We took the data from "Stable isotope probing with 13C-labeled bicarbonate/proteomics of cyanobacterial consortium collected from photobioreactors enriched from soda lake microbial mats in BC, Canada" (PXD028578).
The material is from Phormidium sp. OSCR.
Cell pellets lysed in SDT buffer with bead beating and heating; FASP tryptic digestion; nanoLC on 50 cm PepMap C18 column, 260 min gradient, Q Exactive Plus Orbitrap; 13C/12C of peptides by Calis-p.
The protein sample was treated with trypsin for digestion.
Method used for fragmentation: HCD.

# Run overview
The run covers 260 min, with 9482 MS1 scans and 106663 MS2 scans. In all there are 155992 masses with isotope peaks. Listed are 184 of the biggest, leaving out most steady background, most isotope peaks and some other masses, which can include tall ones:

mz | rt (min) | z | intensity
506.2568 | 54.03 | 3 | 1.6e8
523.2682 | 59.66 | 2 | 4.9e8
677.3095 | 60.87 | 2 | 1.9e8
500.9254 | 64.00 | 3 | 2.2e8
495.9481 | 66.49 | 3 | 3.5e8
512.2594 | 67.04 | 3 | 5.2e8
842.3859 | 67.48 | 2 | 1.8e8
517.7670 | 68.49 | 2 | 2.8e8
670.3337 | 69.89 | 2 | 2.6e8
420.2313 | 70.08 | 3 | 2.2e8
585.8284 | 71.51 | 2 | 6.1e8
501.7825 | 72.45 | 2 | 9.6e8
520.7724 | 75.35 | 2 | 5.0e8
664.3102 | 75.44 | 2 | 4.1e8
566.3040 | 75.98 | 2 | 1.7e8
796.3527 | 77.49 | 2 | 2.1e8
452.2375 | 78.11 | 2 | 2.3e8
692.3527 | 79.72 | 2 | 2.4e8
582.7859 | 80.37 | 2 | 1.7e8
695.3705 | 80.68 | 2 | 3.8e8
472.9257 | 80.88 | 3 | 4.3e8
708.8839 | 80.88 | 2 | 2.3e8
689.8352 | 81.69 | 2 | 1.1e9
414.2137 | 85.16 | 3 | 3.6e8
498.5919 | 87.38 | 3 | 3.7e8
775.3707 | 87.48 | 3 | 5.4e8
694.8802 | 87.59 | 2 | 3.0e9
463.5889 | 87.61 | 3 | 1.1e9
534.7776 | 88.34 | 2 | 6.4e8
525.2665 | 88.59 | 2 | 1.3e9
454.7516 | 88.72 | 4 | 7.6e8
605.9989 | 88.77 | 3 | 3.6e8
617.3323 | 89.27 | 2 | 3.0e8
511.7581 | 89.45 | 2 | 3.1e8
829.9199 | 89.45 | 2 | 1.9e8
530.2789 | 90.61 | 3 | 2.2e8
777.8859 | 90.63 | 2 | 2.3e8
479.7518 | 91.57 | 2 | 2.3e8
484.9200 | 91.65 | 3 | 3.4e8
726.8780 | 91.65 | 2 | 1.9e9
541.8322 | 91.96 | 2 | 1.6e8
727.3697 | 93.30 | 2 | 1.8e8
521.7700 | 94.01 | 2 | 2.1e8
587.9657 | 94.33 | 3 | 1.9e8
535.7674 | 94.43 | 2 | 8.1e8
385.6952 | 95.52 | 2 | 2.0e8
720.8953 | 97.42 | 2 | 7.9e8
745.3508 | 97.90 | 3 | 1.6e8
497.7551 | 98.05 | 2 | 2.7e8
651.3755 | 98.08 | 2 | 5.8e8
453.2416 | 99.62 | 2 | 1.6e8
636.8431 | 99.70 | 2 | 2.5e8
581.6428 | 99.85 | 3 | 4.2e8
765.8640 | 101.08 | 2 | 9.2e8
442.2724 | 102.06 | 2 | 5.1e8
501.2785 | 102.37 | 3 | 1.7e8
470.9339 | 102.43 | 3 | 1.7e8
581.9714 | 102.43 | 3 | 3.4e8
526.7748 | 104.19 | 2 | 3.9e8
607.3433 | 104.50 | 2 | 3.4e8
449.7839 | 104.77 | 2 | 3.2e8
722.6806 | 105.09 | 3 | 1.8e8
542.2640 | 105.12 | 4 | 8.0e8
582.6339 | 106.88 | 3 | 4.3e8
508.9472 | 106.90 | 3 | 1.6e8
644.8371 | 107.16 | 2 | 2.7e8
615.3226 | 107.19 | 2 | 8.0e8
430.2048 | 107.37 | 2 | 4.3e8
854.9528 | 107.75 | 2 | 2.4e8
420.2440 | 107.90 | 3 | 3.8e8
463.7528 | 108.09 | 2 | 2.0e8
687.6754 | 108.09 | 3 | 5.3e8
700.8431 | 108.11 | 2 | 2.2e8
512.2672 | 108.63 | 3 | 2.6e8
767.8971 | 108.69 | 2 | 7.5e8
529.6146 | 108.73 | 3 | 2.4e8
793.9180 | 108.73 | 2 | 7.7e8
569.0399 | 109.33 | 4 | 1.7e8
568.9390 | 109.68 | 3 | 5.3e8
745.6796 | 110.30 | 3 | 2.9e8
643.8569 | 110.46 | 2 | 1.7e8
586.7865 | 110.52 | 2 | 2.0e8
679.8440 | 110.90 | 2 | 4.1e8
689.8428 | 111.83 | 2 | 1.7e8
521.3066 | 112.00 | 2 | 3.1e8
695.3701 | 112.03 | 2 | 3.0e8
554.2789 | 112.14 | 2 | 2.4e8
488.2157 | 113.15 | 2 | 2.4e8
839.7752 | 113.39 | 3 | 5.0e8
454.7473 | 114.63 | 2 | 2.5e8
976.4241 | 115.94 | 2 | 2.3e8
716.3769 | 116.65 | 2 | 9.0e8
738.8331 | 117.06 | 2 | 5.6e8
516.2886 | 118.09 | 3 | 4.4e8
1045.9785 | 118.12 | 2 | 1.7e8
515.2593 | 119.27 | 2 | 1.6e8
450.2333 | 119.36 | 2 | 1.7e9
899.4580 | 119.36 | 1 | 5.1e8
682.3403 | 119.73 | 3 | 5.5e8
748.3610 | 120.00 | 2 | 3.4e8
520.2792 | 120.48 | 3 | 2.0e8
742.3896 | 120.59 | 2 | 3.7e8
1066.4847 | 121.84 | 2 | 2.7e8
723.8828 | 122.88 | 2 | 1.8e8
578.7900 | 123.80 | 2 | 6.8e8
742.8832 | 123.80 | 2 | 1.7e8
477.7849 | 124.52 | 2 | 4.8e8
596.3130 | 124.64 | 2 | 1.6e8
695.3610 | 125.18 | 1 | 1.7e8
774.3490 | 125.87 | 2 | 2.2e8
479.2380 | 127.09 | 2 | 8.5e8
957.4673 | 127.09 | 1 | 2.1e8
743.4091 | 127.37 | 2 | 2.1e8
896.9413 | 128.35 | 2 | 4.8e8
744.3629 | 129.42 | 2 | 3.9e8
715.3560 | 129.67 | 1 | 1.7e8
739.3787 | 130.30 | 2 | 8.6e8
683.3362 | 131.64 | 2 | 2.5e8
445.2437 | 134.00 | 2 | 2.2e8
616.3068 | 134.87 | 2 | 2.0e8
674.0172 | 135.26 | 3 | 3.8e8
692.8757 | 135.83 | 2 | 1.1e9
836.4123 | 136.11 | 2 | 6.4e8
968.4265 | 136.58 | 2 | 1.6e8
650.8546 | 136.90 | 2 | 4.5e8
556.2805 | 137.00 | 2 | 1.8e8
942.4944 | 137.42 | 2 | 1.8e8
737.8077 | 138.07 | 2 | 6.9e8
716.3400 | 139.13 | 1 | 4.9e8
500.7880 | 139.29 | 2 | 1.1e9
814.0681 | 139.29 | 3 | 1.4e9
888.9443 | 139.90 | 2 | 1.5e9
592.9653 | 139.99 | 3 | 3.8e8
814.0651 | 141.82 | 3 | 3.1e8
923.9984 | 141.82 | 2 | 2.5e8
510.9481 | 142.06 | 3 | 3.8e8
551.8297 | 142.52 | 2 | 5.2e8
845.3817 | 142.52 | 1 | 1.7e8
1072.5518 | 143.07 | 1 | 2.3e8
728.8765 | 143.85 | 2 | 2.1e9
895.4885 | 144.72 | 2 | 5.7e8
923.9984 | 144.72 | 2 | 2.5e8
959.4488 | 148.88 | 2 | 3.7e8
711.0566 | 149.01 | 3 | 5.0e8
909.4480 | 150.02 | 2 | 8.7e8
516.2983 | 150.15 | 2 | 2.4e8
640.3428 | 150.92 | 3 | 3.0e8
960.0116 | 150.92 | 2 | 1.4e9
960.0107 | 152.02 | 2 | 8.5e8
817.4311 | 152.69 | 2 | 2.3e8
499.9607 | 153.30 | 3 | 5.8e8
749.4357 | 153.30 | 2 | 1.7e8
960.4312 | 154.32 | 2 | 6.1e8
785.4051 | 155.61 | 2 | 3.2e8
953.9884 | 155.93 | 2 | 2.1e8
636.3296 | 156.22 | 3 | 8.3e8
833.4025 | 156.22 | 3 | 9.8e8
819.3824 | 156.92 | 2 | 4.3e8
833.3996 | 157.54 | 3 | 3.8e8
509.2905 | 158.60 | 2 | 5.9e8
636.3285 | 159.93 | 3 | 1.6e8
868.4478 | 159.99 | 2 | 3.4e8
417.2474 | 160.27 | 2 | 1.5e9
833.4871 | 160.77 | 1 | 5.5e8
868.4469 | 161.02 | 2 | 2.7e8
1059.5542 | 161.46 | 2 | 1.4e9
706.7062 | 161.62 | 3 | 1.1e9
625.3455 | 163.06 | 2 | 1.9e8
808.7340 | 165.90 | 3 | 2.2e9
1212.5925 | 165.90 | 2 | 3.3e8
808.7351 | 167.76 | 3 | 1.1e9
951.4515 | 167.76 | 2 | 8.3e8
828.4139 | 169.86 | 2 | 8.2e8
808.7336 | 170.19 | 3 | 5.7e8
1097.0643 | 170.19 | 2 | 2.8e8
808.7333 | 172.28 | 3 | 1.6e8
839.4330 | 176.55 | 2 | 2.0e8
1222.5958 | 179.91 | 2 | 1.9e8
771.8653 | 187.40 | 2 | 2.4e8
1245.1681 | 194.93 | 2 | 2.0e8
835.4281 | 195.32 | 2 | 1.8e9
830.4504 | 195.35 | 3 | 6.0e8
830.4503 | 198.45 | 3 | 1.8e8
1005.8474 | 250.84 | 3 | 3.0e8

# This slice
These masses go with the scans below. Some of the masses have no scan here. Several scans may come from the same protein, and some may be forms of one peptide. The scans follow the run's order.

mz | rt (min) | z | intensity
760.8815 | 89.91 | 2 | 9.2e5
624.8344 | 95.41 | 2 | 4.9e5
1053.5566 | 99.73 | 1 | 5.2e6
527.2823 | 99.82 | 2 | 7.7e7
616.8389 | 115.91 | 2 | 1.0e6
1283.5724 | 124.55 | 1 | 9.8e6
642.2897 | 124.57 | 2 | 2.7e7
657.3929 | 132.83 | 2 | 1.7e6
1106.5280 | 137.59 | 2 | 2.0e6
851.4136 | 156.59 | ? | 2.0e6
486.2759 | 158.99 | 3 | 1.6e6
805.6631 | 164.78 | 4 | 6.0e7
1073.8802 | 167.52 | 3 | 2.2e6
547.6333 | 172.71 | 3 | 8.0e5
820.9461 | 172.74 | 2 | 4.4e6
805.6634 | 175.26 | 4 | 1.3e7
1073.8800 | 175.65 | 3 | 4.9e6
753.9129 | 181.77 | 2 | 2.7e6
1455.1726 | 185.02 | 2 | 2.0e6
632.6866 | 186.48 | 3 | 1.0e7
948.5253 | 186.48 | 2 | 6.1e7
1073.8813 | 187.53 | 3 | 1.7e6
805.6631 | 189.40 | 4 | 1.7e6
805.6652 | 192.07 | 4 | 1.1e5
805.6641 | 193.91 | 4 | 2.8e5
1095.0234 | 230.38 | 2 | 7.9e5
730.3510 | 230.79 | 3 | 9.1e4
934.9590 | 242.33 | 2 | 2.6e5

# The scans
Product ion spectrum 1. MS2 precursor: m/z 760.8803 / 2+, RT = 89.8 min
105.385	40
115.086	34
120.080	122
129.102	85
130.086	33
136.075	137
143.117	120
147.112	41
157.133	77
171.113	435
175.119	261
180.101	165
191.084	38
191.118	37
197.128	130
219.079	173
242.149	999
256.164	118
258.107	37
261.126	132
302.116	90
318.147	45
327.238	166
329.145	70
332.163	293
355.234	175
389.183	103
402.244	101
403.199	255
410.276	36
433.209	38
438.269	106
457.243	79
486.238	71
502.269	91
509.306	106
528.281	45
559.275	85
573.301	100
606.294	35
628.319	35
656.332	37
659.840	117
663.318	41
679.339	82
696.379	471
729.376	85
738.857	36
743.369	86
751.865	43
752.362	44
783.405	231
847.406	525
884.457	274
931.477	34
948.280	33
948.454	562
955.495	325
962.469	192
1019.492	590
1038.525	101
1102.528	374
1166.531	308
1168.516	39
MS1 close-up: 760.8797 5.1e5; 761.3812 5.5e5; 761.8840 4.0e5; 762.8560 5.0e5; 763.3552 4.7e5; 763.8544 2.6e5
Call: VAALM(+15.99)ATSPGGM(+15.99)GGLR (99%)
Peaks accounted for: 143.12 = a2; 171.11 = b2; 175.12 = y1; 191.08 = int. M(+15.99)A-CO; 219.08 = int. M(+15.99)A; 242.15 = b3; 256.16 = int. AAL; 261.13 = int. LM(+15.99); 327.24 = a4; 332.16 = int. ALM(+15.99); 355.23 = b4; 402.24 = y4; 403.20 = int. AALM(+15.99); 433.21 = int. LM(+15.99)AT; 438.27 = b5-CH4SO; 502.27 = b5; 509.31 = b6-CH4SO; 573.30 = b6; 606.29 = y6; 663.32 = y7; 696.38 = y8-CH4SO; 743.37 = b8-H2O; 751.87 = precursor-H2O 2+; 752.36 = precursor-NH3 2+; 783.41 = y9-CH4SO; 847.41 = y9; 884.46 = y10-CH4SO; 948.45 = y10; 955.50 = y11-CH4SO; 1019.49 = y11; 1102.53 = y12-CH4SO; 1166.53 = y12

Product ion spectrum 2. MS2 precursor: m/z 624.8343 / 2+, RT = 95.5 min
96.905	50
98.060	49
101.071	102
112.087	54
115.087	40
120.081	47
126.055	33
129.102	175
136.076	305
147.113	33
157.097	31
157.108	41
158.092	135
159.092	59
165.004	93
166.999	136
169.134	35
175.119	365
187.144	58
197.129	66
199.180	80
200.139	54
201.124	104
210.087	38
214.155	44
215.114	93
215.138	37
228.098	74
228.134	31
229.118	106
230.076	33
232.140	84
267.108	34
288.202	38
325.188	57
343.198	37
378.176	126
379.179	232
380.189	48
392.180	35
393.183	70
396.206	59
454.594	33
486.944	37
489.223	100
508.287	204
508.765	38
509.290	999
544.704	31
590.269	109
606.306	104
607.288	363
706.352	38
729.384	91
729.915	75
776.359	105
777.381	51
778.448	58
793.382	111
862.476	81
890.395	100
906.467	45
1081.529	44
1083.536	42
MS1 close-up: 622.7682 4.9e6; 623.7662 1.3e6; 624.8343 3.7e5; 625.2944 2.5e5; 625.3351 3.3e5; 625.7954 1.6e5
Call: LTQLSVGVM(+15.99)ER (99%)
Peaks accounted for: 101.07 = imm Q; 112.09 = imm R-NH3; 157.11 = y1-H2O; 158.09 = y1-NH3; 175.12 = y1; 187.14 = a2; 197.13 = b2-H2O; 215.14 = b2; 325.19 = b3-H2O; 343.20 = b3; 508.77 = y9-H2O 2+; 607.29 = y5; 706.35 = y6; 729.38 = y7-CH4SO; 776.36 = y7-NH3; 793.38 = y7; 906.47 = y8

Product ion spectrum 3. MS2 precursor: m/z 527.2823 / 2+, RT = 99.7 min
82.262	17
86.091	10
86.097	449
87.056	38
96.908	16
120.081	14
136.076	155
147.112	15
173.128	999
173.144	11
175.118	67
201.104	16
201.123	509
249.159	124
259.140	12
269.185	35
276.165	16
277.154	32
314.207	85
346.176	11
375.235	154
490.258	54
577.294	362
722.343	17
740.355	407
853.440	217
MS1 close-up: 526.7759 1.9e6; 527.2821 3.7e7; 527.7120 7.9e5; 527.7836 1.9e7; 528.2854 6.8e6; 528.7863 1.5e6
Call: SLLYSDVTR (99%)
Peaks accounted for: 86.10 = imm L/I; 136.08 = imm Y; 173.13 = a2; 175.12 = y1; 201.12 = b2; 249.16 = int. LY-CO; 259.14 = y2-NH3; 276.17 = y2; 277.15 = int. LY; 314.21 = b3; 375.24 = y3; 490.26 = y4; 577.29 = y5; 722.34 = y6-H2O; 740.36 = y6; 853.44 = y7

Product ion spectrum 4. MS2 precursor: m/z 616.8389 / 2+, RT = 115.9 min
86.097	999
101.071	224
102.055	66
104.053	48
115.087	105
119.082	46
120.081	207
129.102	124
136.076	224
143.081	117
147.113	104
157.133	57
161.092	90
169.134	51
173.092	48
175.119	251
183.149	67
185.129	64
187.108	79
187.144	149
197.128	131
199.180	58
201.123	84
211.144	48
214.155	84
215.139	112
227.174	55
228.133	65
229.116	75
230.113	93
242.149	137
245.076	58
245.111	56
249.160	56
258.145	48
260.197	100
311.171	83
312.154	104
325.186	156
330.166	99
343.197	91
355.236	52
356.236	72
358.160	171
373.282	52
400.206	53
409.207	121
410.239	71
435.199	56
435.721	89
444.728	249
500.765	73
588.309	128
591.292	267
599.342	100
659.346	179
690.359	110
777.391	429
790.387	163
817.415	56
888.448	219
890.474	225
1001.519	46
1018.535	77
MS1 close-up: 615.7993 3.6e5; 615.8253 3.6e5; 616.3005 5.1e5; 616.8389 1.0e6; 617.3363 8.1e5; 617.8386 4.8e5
Relative to scan 2, the neutral mass is about 15.99 Da lighter. The peaks in common include scan 2's b2, b3 and y1. Moved by the same mass: that scan's y5 to 591.29, y6 to 690.36, y7 to 777.39, y8 to 890.47.
Call: LTQLSVGVMER (99%)
Peaks accounted for: 86.10 = imm L/I; 101.07 = imm Q; 102.06 = imm E; 104.05 = imm M; 175.12 = y1; 187.11 = int. SV; 187.14 = a2; 197.13 = b2-H2O; 201.12 = int. LS; 214.16 = int. QL-CO; 215.14 = b2; 230.11 = int. TQ; 242.15 = int. QL; 325.19 = b3-H2O; 343.20 = b3; 435.20 = y3; 500.77 = y9-H2O 2+; 591.29 = y5; 690.36 = y6; 777.39 = y7; 890.47 = y8; 1018.54 = y9

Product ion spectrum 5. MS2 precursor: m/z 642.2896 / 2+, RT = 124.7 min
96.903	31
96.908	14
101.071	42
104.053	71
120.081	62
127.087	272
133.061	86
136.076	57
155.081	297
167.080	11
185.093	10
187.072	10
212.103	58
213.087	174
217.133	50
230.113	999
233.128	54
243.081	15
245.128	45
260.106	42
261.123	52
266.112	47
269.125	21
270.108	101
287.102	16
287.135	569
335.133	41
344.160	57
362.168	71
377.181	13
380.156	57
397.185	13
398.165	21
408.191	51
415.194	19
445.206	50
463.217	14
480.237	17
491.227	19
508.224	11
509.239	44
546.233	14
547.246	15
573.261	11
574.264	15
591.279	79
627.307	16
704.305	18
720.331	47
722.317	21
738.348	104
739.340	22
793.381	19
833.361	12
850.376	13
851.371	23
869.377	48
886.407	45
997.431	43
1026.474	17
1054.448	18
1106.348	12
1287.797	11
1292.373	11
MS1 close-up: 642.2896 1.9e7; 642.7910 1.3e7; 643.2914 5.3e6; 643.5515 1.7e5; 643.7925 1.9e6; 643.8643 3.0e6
Call: FPYTTQMQGPN (99%)
Peaks accounted for: 101.07 = imm Q; 104.05 = imm M; 120.08 = imm F; 127.09 = int. GP-CO; 133.06 = y1; 136.08 = imm Y; 155.08 = int. GP; 212.10 = y2-H2O; 213.09 = y2-NH3; 217.13 = a2; 230.11 = y2; 233.13 = int. PY-CO; 245.13 = b2; 260.11 = int. QM; 261.12 = int. PY; 269.13 = y3-H2O; 270.11 = y3-NH3; 287.14 = y3; 344.16 = int. PYT-H2O; 362.17 = int. PYT; 397.19 = y4-H2O; 398.17 = y4-NH3; 408.19 = b3; 415.19 = y4; 463.22 = int. PYTT; 491.23 = b4-H2O; 509.24 = b4; 546.23 = y5; 591.28 = int. PYTTQ; 720.33 = b6-H2O; 722.32 = int. PYTTQM; 738.35 = b6; 851.37 = b7-H2O; 869.38 = b7

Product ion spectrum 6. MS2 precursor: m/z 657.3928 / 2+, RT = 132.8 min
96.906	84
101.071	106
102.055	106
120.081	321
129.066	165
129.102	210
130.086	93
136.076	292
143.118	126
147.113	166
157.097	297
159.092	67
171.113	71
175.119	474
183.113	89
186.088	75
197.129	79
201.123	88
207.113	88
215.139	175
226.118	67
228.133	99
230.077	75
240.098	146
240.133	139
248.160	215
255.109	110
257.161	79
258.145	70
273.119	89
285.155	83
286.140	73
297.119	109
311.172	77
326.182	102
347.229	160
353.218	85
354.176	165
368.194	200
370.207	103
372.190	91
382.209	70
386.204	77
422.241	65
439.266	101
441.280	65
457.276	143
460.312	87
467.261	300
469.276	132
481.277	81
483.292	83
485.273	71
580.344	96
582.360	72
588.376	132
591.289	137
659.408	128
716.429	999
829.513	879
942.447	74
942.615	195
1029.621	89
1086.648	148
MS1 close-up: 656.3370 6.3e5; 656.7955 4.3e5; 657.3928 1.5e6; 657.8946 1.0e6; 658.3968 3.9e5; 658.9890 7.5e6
Call: VGAGSIIGAGALVTK (99%)
Peaks accounted for: 101.07 = int. GA-CO; 129.07 = int. GA; 129.10 = a2; 130.09 = y1-NH3; 143.12 = int. IG-CO; 147.11 = y1; 157.10 = b2; 171.11 = int. IG; 183.11 = int. SI-H2O; 186.09 = int. GAG; 201.12 = int. SI; 228.13 = b3; 240.13 = int. GSI-H2O; 248.16 = y2; 257.16 = a4; 258.15 = int. GSI; 273.12 = int. GAGS; 285.16 = b4; 347.23 = y3; 354.18 = b5-H2O; 372.19 = b5; 457.28 = a6; 460.31 = y4; 467.26 = b6-H2O; 485.27 = b6; 580.34 = b7-H2O; 588.38 = y6; 659.41 = y7; 716.43 = y8; 829.51 = y9; 1029.62 = y11; 1086.65 = y12

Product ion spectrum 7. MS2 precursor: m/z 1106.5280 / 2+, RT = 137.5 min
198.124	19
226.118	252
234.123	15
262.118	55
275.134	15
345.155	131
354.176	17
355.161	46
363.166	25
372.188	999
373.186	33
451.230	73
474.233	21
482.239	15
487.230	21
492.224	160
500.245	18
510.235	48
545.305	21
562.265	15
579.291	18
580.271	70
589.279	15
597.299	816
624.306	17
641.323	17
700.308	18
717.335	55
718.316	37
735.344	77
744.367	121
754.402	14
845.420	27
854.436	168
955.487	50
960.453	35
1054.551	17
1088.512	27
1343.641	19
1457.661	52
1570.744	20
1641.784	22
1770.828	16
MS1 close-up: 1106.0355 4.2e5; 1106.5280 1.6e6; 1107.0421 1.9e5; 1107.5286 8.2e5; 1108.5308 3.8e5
Call: AGVNVEAINC(+57.02)EVTPPDEIQR with an M+1 precursor (70%); else AGVN(+0.98)VEAINC(+57.02)EVTPPDEIQR (20%)
A deamidated peptide is hard to tell from a heavier isotope of the unmodified one.
Peaks accounted for (first sequence): 545.31 = y4; 624.31 = b7-NH3; 641.32 = b7; 754.40 = b8; 854.44 = y7; 955.49 = y8; 1054.55 = y9; 1343.64 = y11; 1457.66 = y12; 1570.74 = y13; 1641.78 = y14; 1770.83 = y15

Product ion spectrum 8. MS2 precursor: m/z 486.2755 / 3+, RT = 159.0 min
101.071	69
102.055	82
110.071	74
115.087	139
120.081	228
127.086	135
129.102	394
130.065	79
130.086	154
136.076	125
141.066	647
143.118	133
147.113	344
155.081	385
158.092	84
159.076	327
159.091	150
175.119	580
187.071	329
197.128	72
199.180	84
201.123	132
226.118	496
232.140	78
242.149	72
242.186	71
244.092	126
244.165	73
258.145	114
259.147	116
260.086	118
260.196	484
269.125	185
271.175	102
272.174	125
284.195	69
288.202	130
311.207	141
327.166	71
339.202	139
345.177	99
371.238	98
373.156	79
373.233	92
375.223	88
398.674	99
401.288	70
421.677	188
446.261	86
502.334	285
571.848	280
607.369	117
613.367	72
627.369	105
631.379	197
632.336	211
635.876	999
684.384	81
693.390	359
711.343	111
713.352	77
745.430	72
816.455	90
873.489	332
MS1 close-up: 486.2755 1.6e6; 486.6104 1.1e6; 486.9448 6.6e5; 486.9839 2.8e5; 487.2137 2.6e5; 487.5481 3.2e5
Call: unassigned

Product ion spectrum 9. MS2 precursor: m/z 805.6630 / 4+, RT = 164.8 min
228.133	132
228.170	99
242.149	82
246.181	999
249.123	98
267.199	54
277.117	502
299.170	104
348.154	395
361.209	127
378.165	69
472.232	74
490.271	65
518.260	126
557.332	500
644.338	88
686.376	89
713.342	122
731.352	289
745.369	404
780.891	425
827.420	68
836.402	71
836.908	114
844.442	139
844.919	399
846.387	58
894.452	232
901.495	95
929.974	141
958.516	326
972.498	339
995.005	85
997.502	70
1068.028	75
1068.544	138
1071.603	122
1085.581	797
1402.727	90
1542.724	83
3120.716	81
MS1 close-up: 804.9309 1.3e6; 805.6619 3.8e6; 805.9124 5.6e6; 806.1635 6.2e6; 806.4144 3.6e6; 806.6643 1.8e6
Call: VKSESGE(+14.02)IAGIFEAVQASDTDLGSKEPVDVK (40%); else VKSE(+14.02)SGEIAGIFEAVQASDTDLGSKEPVDVK (40%)
The doubt is over which residue is modified.
Peaks accounted for (first sequence): 228.13 = int. VQ; 228.17 = b2; 242.15 = int. IAG; 246.18 = y2; 249.12 = int. FE-CO; 277.12 = int. FE; 299.17 = int. AVQ; 348.15 = int. FEA; 361.21 = y3; 557.33 = y5; 644.34 = y12 2+; 686.38 = y6; 713.34 = b7-H2O; 731.35 = b7; 745.37 = y14 2+; 780.89 = y15 2+; 827.42 = b8-NH3; 836.40 = y16-NH3 2+; 836.91 = y16-NH3 2+ isotope; 844.44 = b8; 844.92 = y16 2+; 894.45 = y17 2+; 901.50 = y8; 929.97 = y18 2+; 958.52 = y9; 972.50 = b10; 1068.03 = y20 2+; 1068.54 = b11-NH3; 1071.60 = y10; 1085.58 = b11

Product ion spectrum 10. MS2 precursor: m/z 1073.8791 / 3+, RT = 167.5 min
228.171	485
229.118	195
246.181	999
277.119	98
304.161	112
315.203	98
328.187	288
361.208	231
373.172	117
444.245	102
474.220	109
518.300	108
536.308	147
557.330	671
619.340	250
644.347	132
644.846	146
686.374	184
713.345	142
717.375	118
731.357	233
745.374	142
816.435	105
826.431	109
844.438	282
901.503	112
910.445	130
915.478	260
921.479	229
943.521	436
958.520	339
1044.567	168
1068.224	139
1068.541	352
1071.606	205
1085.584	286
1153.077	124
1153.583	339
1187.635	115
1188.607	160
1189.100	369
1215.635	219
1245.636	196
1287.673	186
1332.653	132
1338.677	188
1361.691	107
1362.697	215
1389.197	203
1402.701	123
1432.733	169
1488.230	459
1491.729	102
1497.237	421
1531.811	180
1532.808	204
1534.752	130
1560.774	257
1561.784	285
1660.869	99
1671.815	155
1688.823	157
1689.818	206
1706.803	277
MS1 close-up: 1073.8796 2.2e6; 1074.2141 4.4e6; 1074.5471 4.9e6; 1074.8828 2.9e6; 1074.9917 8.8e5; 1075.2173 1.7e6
Call: VKSESGE(+14.02)IAGIFEAVQASDTDLGSKEPVDVK (80%); else VKSE(+14.02)SGEIAGIFEAVQASDTDLGSKEPVDVK (5%)
The doubt is over which residue is modified.
Peaks accounted for (first sequence): 228.17 = b2; 229.12 = int. DL; 246.18 = y2; 277.12 = int. FE; 315.20 = b3; 328.19 = int. E(+14.02)IA; 361.21 = y3; 373.17 = int. DLGS; 444.25 = b4; 536.31 = y10 2+; 557.33 = y5; 644.35 = y12 2+; 644.85 = y12 2+ isotope; 686.37 = y6; 713.35 = b7-H2O; 731.36 = b7; 745.37 = y14 2+; 826.43 = b8-H2O; 844.44 = b8; 901.50 = y8; 915.48 = b9; 958.52 = y9; 1071.61 = y10; 1085.58 = b11; 1153.08 = y22 2+; 1188.61 = y23 2+; 1189.10 = y23 2+ isotope; 1215.64 = b12-NH3; 1287.67 = y12; 1361.69 = b13; 1402.70 = y13; 1432.73 = b14; 1488.23 = y29-NH3 2+; 1531.81 = b15; 1532.81 = b15 isotope; 1560.77 = y15; 1561.78 = y15 isotope; 1671.82 = y16-NH3; 1688.82 = y16; 1689.82 = y16 isotope

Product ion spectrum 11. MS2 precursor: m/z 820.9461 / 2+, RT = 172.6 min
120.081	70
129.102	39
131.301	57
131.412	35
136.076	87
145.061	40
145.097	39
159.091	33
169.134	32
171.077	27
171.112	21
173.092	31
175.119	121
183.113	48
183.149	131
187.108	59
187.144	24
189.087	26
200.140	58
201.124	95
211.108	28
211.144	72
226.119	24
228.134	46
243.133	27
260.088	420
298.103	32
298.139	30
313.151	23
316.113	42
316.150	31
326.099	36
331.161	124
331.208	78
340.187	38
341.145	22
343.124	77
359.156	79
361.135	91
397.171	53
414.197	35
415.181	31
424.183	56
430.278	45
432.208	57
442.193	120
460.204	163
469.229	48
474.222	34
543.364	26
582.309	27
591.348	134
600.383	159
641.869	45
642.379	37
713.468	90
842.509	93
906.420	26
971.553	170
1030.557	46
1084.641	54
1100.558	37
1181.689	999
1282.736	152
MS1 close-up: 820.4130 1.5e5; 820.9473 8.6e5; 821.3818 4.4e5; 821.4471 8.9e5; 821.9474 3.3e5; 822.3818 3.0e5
Call: SGDVTPIEEIGLVGVR (99%)
Peaks accounted for: 145.06 = b2; 171.11 = int. IG; 175.12 = y1; 183.11 = int. VT-H2O; 183.15 = int. PI-CO; 201.12 = int. VT; 211.14 = int. PI; 243.13 = int. IE; 260.09 = b3; 298.14 = int. DVT-H2O; 316.15 = int. DVT; 331.16 = a4; 331.21 = y3; 340.19 = int. PIE; 341.15 = b4-H2O; 359.16 = b4; 430.28 = y4; 432.21 = a5; 442.19 = b5-H2O; 460.20 = b5; 469.23 = int. PIEE; 543.36 = y5; 582.31 = int. PIEEI; 591.35 = y11 2+; 600.38 = y6; 641.87 = y12 2+; 713.47 = y7; 842.51 = y8; 971.55 = y9; 1084.64 = y10; 1181.69 = y11; 1282.74 = y12

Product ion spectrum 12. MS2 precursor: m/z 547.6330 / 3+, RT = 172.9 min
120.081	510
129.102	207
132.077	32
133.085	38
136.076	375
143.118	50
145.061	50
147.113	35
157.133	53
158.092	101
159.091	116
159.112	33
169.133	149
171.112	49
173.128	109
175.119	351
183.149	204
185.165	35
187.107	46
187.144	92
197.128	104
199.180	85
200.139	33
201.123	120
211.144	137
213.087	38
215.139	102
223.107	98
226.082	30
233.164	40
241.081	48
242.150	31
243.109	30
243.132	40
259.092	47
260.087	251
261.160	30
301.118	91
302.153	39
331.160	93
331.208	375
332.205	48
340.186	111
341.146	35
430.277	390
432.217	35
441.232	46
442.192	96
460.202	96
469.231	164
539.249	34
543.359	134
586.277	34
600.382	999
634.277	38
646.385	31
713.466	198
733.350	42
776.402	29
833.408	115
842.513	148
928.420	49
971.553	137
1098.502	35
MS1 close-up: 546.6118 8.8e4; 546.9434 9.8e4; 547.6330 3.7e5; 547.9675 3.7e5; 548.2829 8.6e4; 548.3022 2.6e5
The same neutral mass as scan 11, at another charge and at about the same time. Shared peaks include scan 11's y1, y3, y4, y5, y6, y7, y8 and y9.
Call: SGDVTPIEEIGLVGVR (99%)
Peaks accounted for: 143.12 = int. IG-CO; 145.06 = b2; 158.09 = y1-NH3; 171.11 = int. IG; 173.13 = int. VT-CO; 175.12 = y1; 183.15 = int. PI-CO; 201.12 = int. VT; 211.14 = int. PI; 215.14 = int. IE-CO; 241.08 = int. EE-H2O; 243.13 = int. IE; 259.09 = int. EE; 260.09 = b3; 331.21 = y3; 340.19 = int. PIE; 341.15 = b4-H2O; 430.28 = y4; 441.23 = int. TPIE; 442.19 = b5-H2O; 460.20 = b5; 469.23 = int. PIEE; 539.25 = b6-H2O; 543.36 = y5; 600.38 = y6; 713.47 = y7; 842.51 = y8; 928.42 = b9; 971.55 = y9

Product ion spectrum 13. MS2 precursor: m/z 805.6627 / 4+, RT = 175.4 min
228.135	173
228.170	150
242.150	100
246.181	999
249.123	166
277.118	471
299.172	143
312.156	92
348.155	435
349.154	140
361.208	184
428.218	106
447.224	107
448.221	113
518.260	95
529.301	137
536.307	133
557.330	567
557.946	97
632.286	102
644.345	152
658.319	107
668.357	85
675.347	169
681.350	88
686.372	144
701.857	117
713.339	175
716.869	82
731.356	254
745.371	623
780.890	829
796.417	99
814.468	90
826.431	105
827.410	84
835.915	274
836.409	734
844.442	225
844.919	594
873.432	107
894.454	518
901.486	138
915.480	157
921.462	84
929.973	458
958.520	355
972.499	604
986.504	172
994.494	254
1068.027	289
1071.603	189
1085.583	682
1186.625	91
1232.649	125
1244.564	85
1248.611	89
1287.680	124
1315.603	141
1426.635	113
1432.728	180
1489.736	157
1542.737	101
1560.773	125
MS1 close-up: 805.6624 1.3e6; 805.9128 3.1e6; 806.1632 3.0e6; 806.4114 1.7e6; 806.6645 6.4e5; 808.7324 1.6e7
Call: VKSESGE(+14.02)IAGIFEAVQASDTDLGSKEPVDVK (40%); else VKSE(+14.02)SGEIAGIFEAVQASDTDLGSKEPVDVK (40%)
The doubt is over which residue is modified.
Peaks accounted for (first sequence): 228.14 = int. VQ; 228.17 = b2; 242.15 = int. IAG; 246.18 = y2; 249.12 = int. FE-CO; 277.12 = int. FE; 299.17 = int. AVQ; 312.16 = int. PVD; 348.16 = int. FEA; 361.21 = y3; 447.22 = int. GIFE; 536.31 = y10 2+; 557.33 = y5; 644.35 = y12 2+; 668.36 = y6-H2O; 681.35 = b13 2+; 686.37 = y6; 701.86 = y13 2+; 713.34 = b7-H2O; 716.87 = b14 2+; 731.36 = b7; 745.37 = y14 2+; 780.89 = y15 2+; 814.47 = y7; 826.43 = b8-H2O; 827.41 = b8-NH3; 835.92 = y16-H2O 2+; 836.41 = y16-NH3 2+; 844.44 = b8; 844.92 = y16 2+; 894.45 = y17 2+; 915.48 = b9; 921.46 = y18-NH3 2+; 929.97 = y18 2+; 958.52 = y9; 972.50 = b10; 994.49 = y19 2+; 1068.03 = y20 2+; 1071.60 = y10; 1085.58 = b11; 1186.63 = y11; 1232.65 = b12; 1287.68 = y12; 1432.73 = b14; 1489.74 = y14; 1560.77 = y15

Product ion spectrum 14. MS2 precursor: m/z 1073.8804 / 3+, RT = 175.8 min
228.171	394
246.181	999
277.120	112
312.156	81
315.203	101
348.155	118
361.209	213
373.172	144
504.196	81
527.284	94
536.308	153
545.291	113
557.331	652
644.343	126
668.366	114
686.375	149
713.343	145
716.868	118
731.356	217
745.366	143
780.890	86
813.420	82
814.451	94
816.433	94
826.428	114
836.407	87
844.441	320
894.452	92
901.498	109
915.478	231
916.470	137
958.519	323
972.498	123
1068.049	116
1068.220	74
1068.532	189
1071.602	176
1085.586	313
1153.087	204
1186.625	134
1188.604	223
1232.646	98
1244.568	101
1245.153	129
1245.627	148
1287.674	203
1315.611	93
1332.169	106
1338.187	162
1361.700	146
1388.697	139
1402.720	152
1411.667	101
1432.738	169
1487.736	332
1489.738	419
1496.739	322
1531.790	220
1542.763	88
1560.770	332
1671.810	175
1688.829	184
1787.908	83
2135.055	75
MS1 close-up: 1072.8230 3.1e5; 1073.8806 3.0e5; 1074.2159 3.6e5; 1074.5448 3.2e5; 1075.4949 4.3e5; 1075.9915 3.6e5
Call: VKSE(+14.02)SGEIAGIFEAVQASDTDLGSKEPVDVK (70%)
Peaks accounted for: 228.17 = b2; 246.18 = y2; 277.12 = int. FE; 312.16 = int. PVD; 315.20 = b3; 348.16 = int. FEA; 361.21 = y3; 373.17 = int. DLGS; 527.28 = b5-H2O; 536.31 = y10 2+; 545.29 = b5; 557.33 = y5; 644.34 = y12 2+; 668.37 = y6-H2O; 686.38 = y6; 713.34 = b7-H2O; 716.87 = b14 2+; 731.36 = b7; 745.37 = y14 2+; 780.89 = y15 2+; 826.43 = b8-H2O; 836.41 = y16-NH3 2+; 844.44 = b8; 894.45 = y17 2+; 901.50 = y8; 915.48 = b9; 958.52 = y9; 972.50 = b10; 1068.05 = y20 2+; 1068.22 = precursor-NH3 3+; 1071.60 = y10; 1085.59 = b11; 1153.09 = y22 2+; 1186.63 = y11; 1188.60 = y23 2+; 1232.65 = b12; 1245.15 = y24 2+; 1287.67 = y12; 1332.17 = b26 2+; 1338.19 = y26 2+; 1361.70 = b13; 1402.72 = y13; 1432.74 = b14; 1487.74 = b29 2+; 1489.74 = y14; 1496.74 = y29 2+; 1531.79 = b15; 1542.76 = y15-H2O; 1560.77 = y15; 1671.81 = y16-NH3; 1688.83 = y16; 1787.91 = y17; 2135.06 = y20

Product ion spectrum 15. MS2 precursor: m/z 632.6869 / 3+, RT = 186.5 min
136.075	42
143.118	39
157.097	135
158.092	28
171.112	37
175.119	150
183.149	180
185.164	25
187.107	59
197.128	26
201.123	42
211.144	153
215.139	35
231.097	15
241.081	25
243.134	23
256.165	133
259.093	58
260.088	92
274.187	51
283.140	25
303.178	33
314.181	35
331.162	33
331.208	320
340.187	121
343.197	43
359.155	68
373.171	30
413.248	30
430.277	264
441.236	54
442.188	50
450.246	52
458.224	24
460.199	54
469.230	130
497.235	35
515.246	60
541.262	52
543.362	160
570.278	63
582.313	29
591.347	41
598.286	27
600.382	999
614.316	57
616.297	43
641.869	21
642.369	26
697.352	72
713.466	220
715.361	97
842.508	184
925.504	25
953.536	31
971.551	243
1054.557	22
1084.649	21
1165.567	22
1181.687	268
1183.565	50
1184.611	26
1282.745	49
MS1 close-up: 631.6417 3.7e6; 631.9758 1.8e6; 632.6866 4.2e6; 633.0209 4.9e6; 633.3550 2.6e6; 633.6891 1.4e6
Relative to scan 11, the neutral mass is about 255.16 Da heavier. The peaks in common include scan 11's y6, y7, y8, y9, y11, y11 2+, y12 and y12 2+. Shifted by that mass: scan 11's b3 to 515.25 (b6 here), b4 to 614.32 (b7 here), b5 to 715.36 (b8 here).
Call: GVVSGDVTPIEEIGLVGVR (99%)
Peaks accounted for: 143.12 = int. IG-CO; 157.10 = b2; 158.09 = y1-NH3; 171.11 = int. IG; 175.12 = y1; 183.15 = int. PI-CO; 187.11 = int. VS; 201.12 = int. VT; 211.14 = int. PI; 215.14 = int. IE-CO; 231.10 = int. EE-CO; 241.08 = int. EE-H2O; 243.13 = int. IE; 256.17 = b3; 259.09 = int. EE; 260.09 = int. SGD; 274.19 = y2; 314.18 = y3-NH3; 331.21 = y3; 340.19 = int. PIE; 343.20 = b4; 359.16 = int. VSGD; 373.17 = int. GDVT; 413.25 = y4-NH3; 430.28 = y4; 441.24 = int. TPIE; 469.23 = int. PIEE; 497.24 = b6-H2O; 515.25 = b6; 543.36 = y5; 582.31 = int. PIEEI; 591.35 = y11 2+; 600.38 = y6; 614.32 = b7; 641.87 = y12 2+; 642.37 = y12 2+ isotope; 697.35 = b8-H2O; 713.47 = y7; 715.36 = b8; 842.51 = y8; 925.50 = b10; 953.54 = y9-H2O; 971.55 = y9; 1165.57 = b12-H2O; 1181.69 = y11; 1282.75 = y12

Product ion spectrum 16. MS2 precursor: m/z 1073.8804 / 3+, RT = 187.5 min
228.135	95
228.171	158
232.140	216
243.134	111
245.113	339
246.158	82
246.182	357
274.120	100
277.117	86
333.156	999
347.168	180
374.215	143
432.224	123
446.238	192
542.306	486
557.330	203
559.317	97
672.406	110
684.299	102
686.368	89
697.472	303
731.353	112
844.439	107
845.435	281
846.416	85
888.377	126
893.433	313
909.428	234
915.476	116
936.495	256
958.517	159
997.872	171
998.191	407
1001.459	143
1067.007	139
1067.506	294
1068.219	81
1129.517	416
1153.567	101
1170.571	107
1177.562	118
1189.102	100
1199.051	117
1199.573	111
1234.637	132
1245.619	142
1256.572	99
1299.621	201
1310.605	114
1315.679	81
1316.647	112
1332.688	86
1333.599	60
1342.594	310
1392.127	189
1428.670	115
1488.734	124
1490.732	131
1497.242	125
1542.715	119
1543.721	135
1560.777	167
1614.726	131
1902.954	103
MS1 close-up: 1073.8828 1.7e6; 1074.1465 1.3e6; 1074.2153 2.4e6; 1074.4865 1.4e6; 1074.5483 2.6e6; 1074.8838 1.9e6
Call: VKSESGE(+14.02)IAGIFEAVQASDTDLGSKEPVDVK (20%); else VKSE(+14.02)SGEIAGIFEAVQASDTDLGSKEPVDVK (15%)
The doubt is over which residue is modified.
Peaks accounted for (first sequence): 228.17 = b2; 246.18 = y2; 557.33 = y5; 686.37 = y6; 731.35 = b7; 844.44 = b8; 915.48 = b9; 958.52 = y9; 1068.22 = precursor-NH3 3+; 1316.65 = y25 2+; 1543.72 = y15-NH3; 1560.78 = y15

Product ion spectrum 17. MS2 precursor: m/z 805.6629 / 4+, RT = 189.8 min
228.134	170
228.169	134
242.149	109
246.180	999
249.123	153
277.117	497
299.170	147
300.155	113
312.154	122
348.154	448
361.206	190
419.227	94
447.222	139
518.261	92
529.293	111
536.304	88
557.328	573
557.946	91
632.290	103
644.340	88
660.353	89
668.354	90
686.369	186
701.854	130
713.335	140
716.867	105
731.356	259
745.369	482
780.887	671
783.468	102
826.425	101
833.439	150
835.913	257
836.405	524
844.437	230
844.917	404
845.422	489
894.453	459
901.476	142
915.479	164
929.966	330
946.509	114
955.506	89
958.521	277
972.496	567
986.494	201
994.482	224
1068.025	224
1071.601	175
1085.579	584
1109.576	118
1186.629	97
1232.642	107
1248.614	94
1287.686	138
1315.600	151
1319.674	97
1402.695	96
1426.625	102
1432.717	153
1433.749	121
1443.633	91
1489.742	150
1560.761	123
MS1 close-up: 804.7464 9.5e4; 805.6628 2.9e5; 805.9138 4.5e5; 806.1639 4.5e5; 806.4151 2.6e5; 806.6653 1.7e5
Call: VKSESGE(+14.02)IAGIFEAVQASDTDLGSKEPVDVK (40%); else VKSE(+14.02)SGEIAGIFEAVQASDTDLGSKEPVDVK (40%)
The doubt is over which residue is modified.
Peaks accounted for (first sequence): 228.13 = int. VQ; 228.17 = b2; 242.15 = int. IAG; 246.18 = y2; 249.12 = int. FE-CO; 277.12 = int. FE; 299.17 = int. AVQ; 300.16 = int. EAV; 312.15 = int. PVD; 348.15 = int. FEA; 361.21 = y3; 447.22 = int. GIFE; 536.30 = y10 2+; 557.33 = y5; 644.34 = y12 2+; 668.35 = y6-H2O; 686.37 = y6; 701.85 = y13 2+; 716.87 = b14 2+; 731.36 = b7; 745.37 = y14 2+; 780.89 = y15 2+; 826.43 = b8-H2O; 835.91 = y16-H2O 2+; 836.41 = y16-NH3 2+; 844.44 = b8; 844.92 = y16 2+; 845.42 = b25 3+; 894.45 = y17 2+; 915.48 = b9; 929.97 = y18 2+; 958.52 = y9; 972.50 = b10; 994.48 = y19 2+; 1068.03 = y20 2+; 1071.60 = y10; 1085.58 = b11; 1186.63 = y11; 1232.64 = b12; 1287.69 = y12; 1402.70 = y13; 1432.72 = b14; 1489.74 = y14; 1560.76 = y15

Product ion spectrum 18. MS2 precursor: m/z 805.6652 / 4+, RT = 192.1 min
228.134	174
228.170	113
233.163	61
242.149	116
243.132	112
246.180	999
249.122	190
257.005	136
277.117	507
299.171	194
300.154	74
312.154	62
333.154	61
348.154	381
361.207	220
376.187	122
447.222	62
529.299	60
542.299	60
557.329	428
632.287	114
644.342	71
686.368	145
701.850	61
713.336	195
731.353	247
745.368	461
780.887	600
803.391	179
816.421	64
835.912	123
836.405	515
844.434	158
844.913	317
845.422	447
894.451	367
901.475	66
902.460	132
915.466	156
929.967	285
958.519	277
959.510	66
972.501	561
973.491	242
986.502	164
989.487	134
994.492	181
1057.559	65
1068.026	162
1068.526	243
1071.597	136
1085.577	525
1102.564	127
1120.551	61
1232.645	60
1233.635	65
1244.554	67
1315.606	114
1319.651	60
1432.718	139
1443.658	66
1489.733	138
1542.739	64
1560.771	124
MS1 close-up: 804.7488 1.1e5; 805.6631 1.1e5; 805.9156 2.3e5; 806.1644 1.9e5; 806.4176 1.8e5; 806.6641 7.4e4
Call: VKSESGE(+14.02)IAGIFEAVQASDTDLGSKEPVDVK (40%); else VKSE(+14.02)SGEIAGIFEAVQASDTDLGSKEPVDVK (40%); else VK(+14.02)SESGEIAGIFEAVQASDTDLGSKEPVDVK (5%)
The doubt is over which residue is modified.
Peaks accounted for (first sequence): 228.13 = int. VQ; 228.17 = b2; 242.15 = int. IAG; 246.18 = y2; 249.12 = int. FE-CO; 277.12 = int. FE; 299.17 = int. AVQ; 300.15 = int. EAV; 312.15 = int. PVD; 348.15 = int. FEA; 361.21 = y3; 447.22 = int. GIFE; 557.33 = y5; 644.34 = y12 2+; 686.37 = y6; 701.85 = y13 2+; 713.34 = b7-H2O; 731.35 = b7; 745.37 = y14 2+; 780.89 = y15 2+; 835.91 = y16-H2O 2+; 836.41 = y16-NH3 2+; 844.43 = b8; 844.91 = y16 2+; 845.42 = b25 3+; 894.45 = y17 2+; 915.47 = b9; 929.97 = y18 2+; 958.52 = y9; 972.50 = b10; 994.49 = y19 2+; 1068.03 = y20 2+; 1068.53 = y20 2+ isotope; 1071.60 = y10; 1085.58 = b11; 1232.65 = b12; 1432.72 = b14; 1489.73 = y14; 1542.74 = y15-H2O; 1560.77 = y15

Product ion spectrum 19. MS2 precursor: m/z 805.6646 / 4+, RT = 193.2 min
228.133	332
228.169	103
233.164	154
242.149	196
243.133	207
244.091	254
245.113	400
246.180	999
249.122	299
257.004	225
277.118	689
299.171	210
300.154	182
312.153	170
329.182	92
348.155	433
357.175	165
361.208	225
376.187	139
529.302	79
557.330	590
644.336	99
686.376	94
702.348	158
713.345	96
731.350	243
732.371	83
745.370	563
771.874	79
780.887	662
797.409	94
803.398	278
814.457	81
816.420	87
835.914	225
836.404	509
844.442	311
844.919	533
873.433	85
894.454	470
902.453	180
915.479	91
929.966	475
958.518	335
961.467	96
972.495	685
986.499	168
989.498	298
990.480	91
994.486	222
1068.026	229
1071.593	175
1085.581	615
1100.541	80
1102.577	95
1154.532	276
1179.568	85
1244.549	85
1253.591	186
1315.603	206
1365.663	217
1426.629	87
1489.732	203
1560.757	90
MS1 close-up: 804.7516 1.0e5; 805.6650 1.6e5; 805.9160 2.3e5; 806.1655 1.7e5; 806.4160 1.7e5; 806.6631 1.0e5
Call: VKSESGE(+14.02)IAGIFEAVQASDTDLGSKEPVDVK (40%); else VKSE(+14.02)SGEIAGIFEAVQASDTDLGSKEPVDVK (40%); else VK(+14.02)SESGEIAGIFEAVQASDTDLGSKEPVDVK (5%)
The doubt is over which residue is modified.
Peaks accounted for (first sequence): 228.13 = int. VQ; 228.17 = b2; 242.15 = int. IAG; 246.18 = y2; 249.12 = int. FE-CO; 277.12 = int. FE; 299.17 = int. AVQ; 300.15 = int. EAV; 312.15 = int. PVD; 348.16 = int. FEA; 357.18 = b7-H2O 2+; 361.21 = y3; 557.33 = y5; 644.34 = y12 2+; 686.38 = y6; 713.35 = b7-H2O; 731.35 = b7; 745.37 = y14 2+; 771.87 = y15-H2O 2+; 780.89 = y15 2+; 814.46 = y7; 835.91 = y16-H2O 2+; 836.40 = y16-NH3 2+; 844.44 = b8; 844.92 = y16 2+; 894.45 = y17 2+; 915.48 = b9; 929.97 = y18 2+; 958.52 = y9; 972.50 = b10; 994.49 = y19 2+; 1068.03 = y20 2+; 1071.59 = y10; 1085.58 = b11; 1489.73 = y14; 1560.76 = y15

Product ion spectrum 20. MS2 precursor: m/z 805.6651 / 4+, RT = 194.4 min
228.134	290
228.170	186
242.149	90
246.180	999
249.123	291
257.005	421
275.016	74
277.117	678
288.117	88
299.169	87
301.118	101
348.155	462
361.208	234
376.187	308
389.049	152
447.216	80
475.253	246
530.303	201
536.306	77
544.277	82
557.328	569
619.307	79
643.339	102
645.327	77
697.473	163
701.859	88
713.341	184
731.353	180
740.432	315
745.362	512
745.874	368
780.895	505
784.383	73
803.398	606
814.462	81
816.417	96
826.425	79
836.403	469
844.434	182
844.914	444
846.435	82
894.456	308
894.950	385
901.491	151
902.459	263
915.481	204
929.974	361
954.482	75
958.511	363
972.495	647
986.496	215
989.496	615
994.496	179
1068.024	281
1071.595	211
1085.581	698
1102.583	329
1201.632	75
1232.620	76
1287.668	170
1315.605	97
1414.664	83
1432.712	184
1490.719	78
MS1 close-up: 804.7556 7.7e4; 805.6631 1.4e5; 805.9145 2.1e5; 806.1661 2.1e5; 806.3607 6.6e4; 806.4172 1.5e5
Call: VKSESGE(+14.02)IAGIFEAVQASDTDLGSKEPVDVK (40%); else VKSE(+14.02)SGEIAGIFEAVQASDTDLGSKEPVDVK (40%)
The doubt is over which residue is modified.
Peaks accounted for (first sequence): 228.13 = int. VQ; 228.17 = b2; 242.15 = int. IAG; 246.18 = y2; 249.12 = int. FE-CO; 277.12 = int. FE; 288.12 = int. SGE(+14.02); 299.17 = int. AVQ; 348.16 = int. FEA; 361.21 = y3; 536.31 = y10 2+; 557.33 = y5; 701.86 = y13 2+; 713.34 = b7-H2O; 731.35 = b7; 745.36 = y14 2+; 780.90 = y15 2+; 814.46 = y7; 826.43 = b8-H2O; 836.40 = y16-NH3 2+; 844.43 = b8; 844.91 = y16 2+; 894.46 = y17 2+; 894.95 = y17 2+ isotope; 901.49 = y8; 915.48 = b9; 929.97 = y18 2+; 954.48 = b10-H2O; 958.51 = y9; 972.50 = b10; 994.50 = y19 2+; 1068.02 = y20 2+; 1071.60 = y10; 1085.58 = b11; 1287.67 = y12; 1432.71 = b14

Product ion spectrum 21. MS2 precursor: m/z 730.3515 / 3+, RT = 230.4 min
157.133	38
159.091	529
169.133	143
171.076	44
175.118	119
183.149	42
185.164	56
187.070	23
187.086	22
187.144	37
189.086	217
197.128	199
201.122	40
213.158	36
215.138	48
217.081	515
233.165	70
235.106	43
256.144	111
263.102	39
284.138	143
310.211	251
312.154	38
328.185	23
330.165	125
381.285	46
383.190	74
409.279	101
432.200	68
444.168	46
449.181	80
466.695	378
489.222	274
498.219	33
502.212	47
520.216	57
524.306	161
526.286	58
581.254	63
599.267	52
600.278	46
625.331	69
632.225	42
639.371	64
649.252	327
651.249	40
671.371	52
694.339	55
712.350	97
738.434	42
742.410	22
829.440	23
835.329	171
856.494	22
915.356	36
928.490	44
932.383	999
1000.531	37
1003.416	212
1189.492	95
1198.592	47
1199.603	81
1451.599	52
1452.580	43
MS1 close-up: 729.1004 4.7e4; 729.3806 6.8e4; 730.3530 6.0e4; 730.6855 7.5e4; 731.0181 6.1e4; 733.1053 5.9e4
Call: SELPVLVDFWAPWC(+57.02)GPC(+57.02)R (99%)
Peaks accounted for: 159.09 = imm W; 169.13 = int. PV-CO; 175.12 = y1; 185.16 = int. VL-CO; 189.09 = a2; 197.13 = int. PV; 213.16 = int. VL; 217.08 = b2; 235.11 = int. DF-CO; 256.14 = int. PW-CO; 263.10 = int. DF; 284.14 = int. PW; 310.21 = int. LPV; 312.15 = b3-H2O; 328.19 = int. LVD; 330.17 = b3; 409.28 = int. PVLV; 432.20 = y3; 444.17 = int. PWC(+57.02); 449.18 = int. DFW; 466.70 = y7 2+; 489.22 = y4; 502.21 = y8 2+; 520.22 = int. DFWA; 524.31 = int. PVLVD; 526.29 = b5; 632.23 = y5-NH3; 639.37 = b6; 649.25 = y5; 671.37 = int. PVLVDF; 738.43 = b7; 835.33 = y6; 915.36 = y7-NH3; 932.38 = y7; 1000.53 = b9; 1003.42 = y8; 1189.49 = y9; 1451.60 = y11

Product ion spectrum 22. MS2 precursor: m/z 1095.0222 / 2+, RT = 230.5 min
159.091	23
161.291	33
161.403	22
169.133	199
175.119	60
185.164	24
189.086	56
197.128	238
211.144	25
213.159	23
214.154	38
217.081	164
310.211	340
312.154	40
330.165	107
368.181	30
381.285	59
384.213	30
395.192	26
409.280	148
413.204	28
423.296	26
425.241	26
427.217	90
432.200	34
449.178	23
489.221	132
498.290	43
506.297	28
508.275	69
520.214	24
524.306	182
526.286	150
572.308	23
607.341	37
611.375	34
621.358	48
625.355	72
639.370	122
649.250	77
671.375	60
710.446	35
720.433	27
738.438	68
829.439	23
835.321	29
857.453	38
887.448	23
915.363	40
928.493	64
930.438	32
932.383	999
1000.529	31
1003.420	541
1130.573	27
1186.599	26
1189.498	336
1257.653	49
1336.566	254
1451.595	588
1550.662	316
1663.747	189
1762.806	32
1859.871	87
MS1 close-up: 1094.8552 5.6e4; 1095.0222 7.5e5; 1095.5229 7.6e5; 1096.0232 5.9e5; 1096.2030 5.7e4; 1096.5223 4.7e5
The same neutral mass as scan 21, at another charge and at about the same time. Recurring here: scan 21's y1, y3, y4, y5, y7, y8, y9 and y11.
Call: SELPVLVDFWAPWC(+57.02)GPC(+57.02)R (99%)
Peaks accounted for: 159.09 = imm W; 169.13 = int. PV-CO; 175.12 = y1; 185.16 = int. VL-CO; 189.09 = a2; 197.13 = int. PV; 211.14 = int. LP; 213.16 = int. VL; 217.08 = b2; 310.21 = int. LPV; 312.15 = b3-H2O; 330.17 = b3; 409.28 = int. PVLV; 423.30 = int. LPVL; 427.22 = b4; 432.20 = y3; 449.18 = int. DFW; 489.22 = y4; 498.29 = a5; 508.28 = b5-H2O; 520.21 = int. DFWA; 524.31 = int. PVLVD; 526.29 = b5; 611.38 = a6; 621.36 = b6-H2O; 639.37 = b6; 649.25 = y5; 671.38 = int. PVLVDF; 710.45 = a7; 720.43 = b7-H2O; 738.44 = b7; 915.36 = y7-NH3; 930.44 = y15 2+; 932.38 = y7; 1000.53 = b9; 1003.42 = y8; 1186.60 = b10; 1189.50 = y9; 1257.65 = b11; 1336.57 = y10; 1451.60 = y11; 1550.66 = y12; 1663.75 = y13; 1762.81 = y14; 1859.87 = y15

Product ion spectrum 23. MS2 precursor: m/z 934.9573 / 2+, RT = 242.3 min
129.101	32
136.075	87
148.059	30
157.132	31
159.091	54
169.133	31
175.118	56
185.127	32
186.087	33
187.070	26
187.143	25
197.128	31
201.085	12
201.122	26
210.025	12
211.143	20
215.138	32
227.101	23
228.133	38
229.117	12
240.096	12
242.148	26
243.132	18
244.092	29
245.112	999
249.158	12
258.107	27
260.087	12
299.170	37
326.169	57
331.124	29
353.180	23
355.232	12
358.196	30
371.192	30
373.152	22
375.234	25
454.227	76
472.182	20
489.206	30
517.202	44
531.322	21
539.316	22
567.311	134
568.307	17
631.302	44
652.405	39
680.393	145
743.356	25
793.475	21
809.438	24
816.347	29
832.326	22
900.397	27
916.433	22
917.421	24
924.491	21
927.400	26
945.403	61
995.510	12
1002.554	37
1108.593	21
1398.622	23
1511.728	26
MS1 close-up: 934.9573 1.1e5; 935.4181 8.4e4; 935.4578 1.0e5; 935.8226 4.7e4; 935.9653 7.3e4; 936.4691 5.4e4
Call: GSDAWWELPVEQLLPE (99%)
Peaks accounted for: 148.06 = y1; 159.09 = imm W; 169.13 = int. PV-CO; 187.07 = int. DA; 197.13 = int. PV; 201.12 = int. VE-CO; 211.14 = int. LP; 215.14 = int. EL-CO; 227.10 = y2-H2O; 229.12 = int. VE; 240.10 = int. EQ-H2O; 242.15 = int. QL; 243.13 = int. EL; 245.11 = y2; 258.11 = int. EQ; 260.09 = b3; 326.17 = int. PVE; 331.12 = b4; 353.18 = int. EQL-H2O; 355.23 = int. QLL; 358.20 = y3; 371.19 = int. EQL; 373.15 = int. DAW; 454.23 = int. PVEQ; 489.21 = a5; 517.20 = b5; 567.31 = int. PVEQL; 680.39 = int. PVEQLL; 809.44 = y7-H2O; 832.33 = b7; 924.49 = y8; 927.40 = b8-H2O; 945.40 = b8; 1398.62 = b12; 1511.73 = b13

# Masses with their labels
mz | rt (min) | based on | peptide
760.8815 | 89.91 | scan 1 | VAALM(+15.99)ATSPGGM(+15.99)GGLR
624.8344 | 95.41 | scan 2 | LTQLSVGVM(+15.99)ER
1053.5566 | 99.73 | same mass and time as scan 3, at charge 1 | SLLYSDVTR
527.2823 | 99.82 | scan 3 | SLLYSDVTR
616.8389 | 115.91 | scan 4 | LTQLSVGVMER
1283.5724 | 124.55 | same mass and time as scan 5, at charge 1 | FPYTTQMQGPN
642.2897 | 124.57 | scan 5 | FPYTTQMQGPN
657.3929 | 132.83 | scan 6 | VGAGSIIGAGALVTK
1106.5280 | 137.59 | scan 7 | AGVNVEAINC(+57.02)EVTPPDEIQR with an M+1 precursor (uncertain)
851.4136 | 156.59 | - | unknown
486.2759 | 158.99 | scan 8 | unknown
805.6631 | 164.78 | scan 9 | VKSESGE(+14.02)IAGIFEAVQASDTDLGSKEPVDVK (only a guess)
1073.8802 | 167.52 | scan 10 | VKSESGE(+14.02)IAGIFEAVQASDTDLGSKEPVDVK (site uncertain)
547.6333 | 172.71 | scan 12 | SGDVTPIEEIGLVGVR
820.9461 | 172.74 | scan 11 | SGDVTPIEEIGLVGVR
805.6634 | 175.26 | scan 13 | VKSESGE(+14.02)IAGIFEAVQASDTDLGSKEPVDVK (site uncertain)
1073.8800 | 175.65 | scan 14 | VKSE(+14.02)SGEIAGIFEAVQASDTDLGSKEPVDVK (uncertain)
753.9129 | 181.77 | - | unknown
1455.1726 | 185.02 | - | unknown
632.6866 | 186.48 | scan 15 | GVVSGDVTPIEEIGLVGVR
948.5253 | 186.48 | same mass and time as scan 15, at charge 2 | GVVSGDVTPIEEIGLVGVR
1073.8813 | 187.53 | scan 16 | VKSESGE(+14.02)IAGIFEAVQASDTDLGSKEPVDVK (only a guess)
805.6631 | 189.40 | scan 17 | VKSESGE(+14.02)IAGIFEAVQASDTDLGSKEPVDVK (site uncertain)
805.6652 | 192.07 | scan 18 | VKSESGE(+14.02)IAGIFEAVQASDTDLGSKEPVDVK (site uncertain)
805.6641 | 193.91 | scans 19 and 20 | VKSESGE(+14.02)IAGIFEAVQASDTDLGSKEPVDVK (only a guess)
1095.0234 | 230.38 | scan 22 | SELPVLVDFWAPWC(+57.02)GPC(+57.02)R
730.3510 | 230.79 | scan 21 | SELPVLVDFWAPWC(+57.02)GPC(+57.02)R
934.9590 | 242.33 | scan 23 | GSDAWWELPVEQLLPE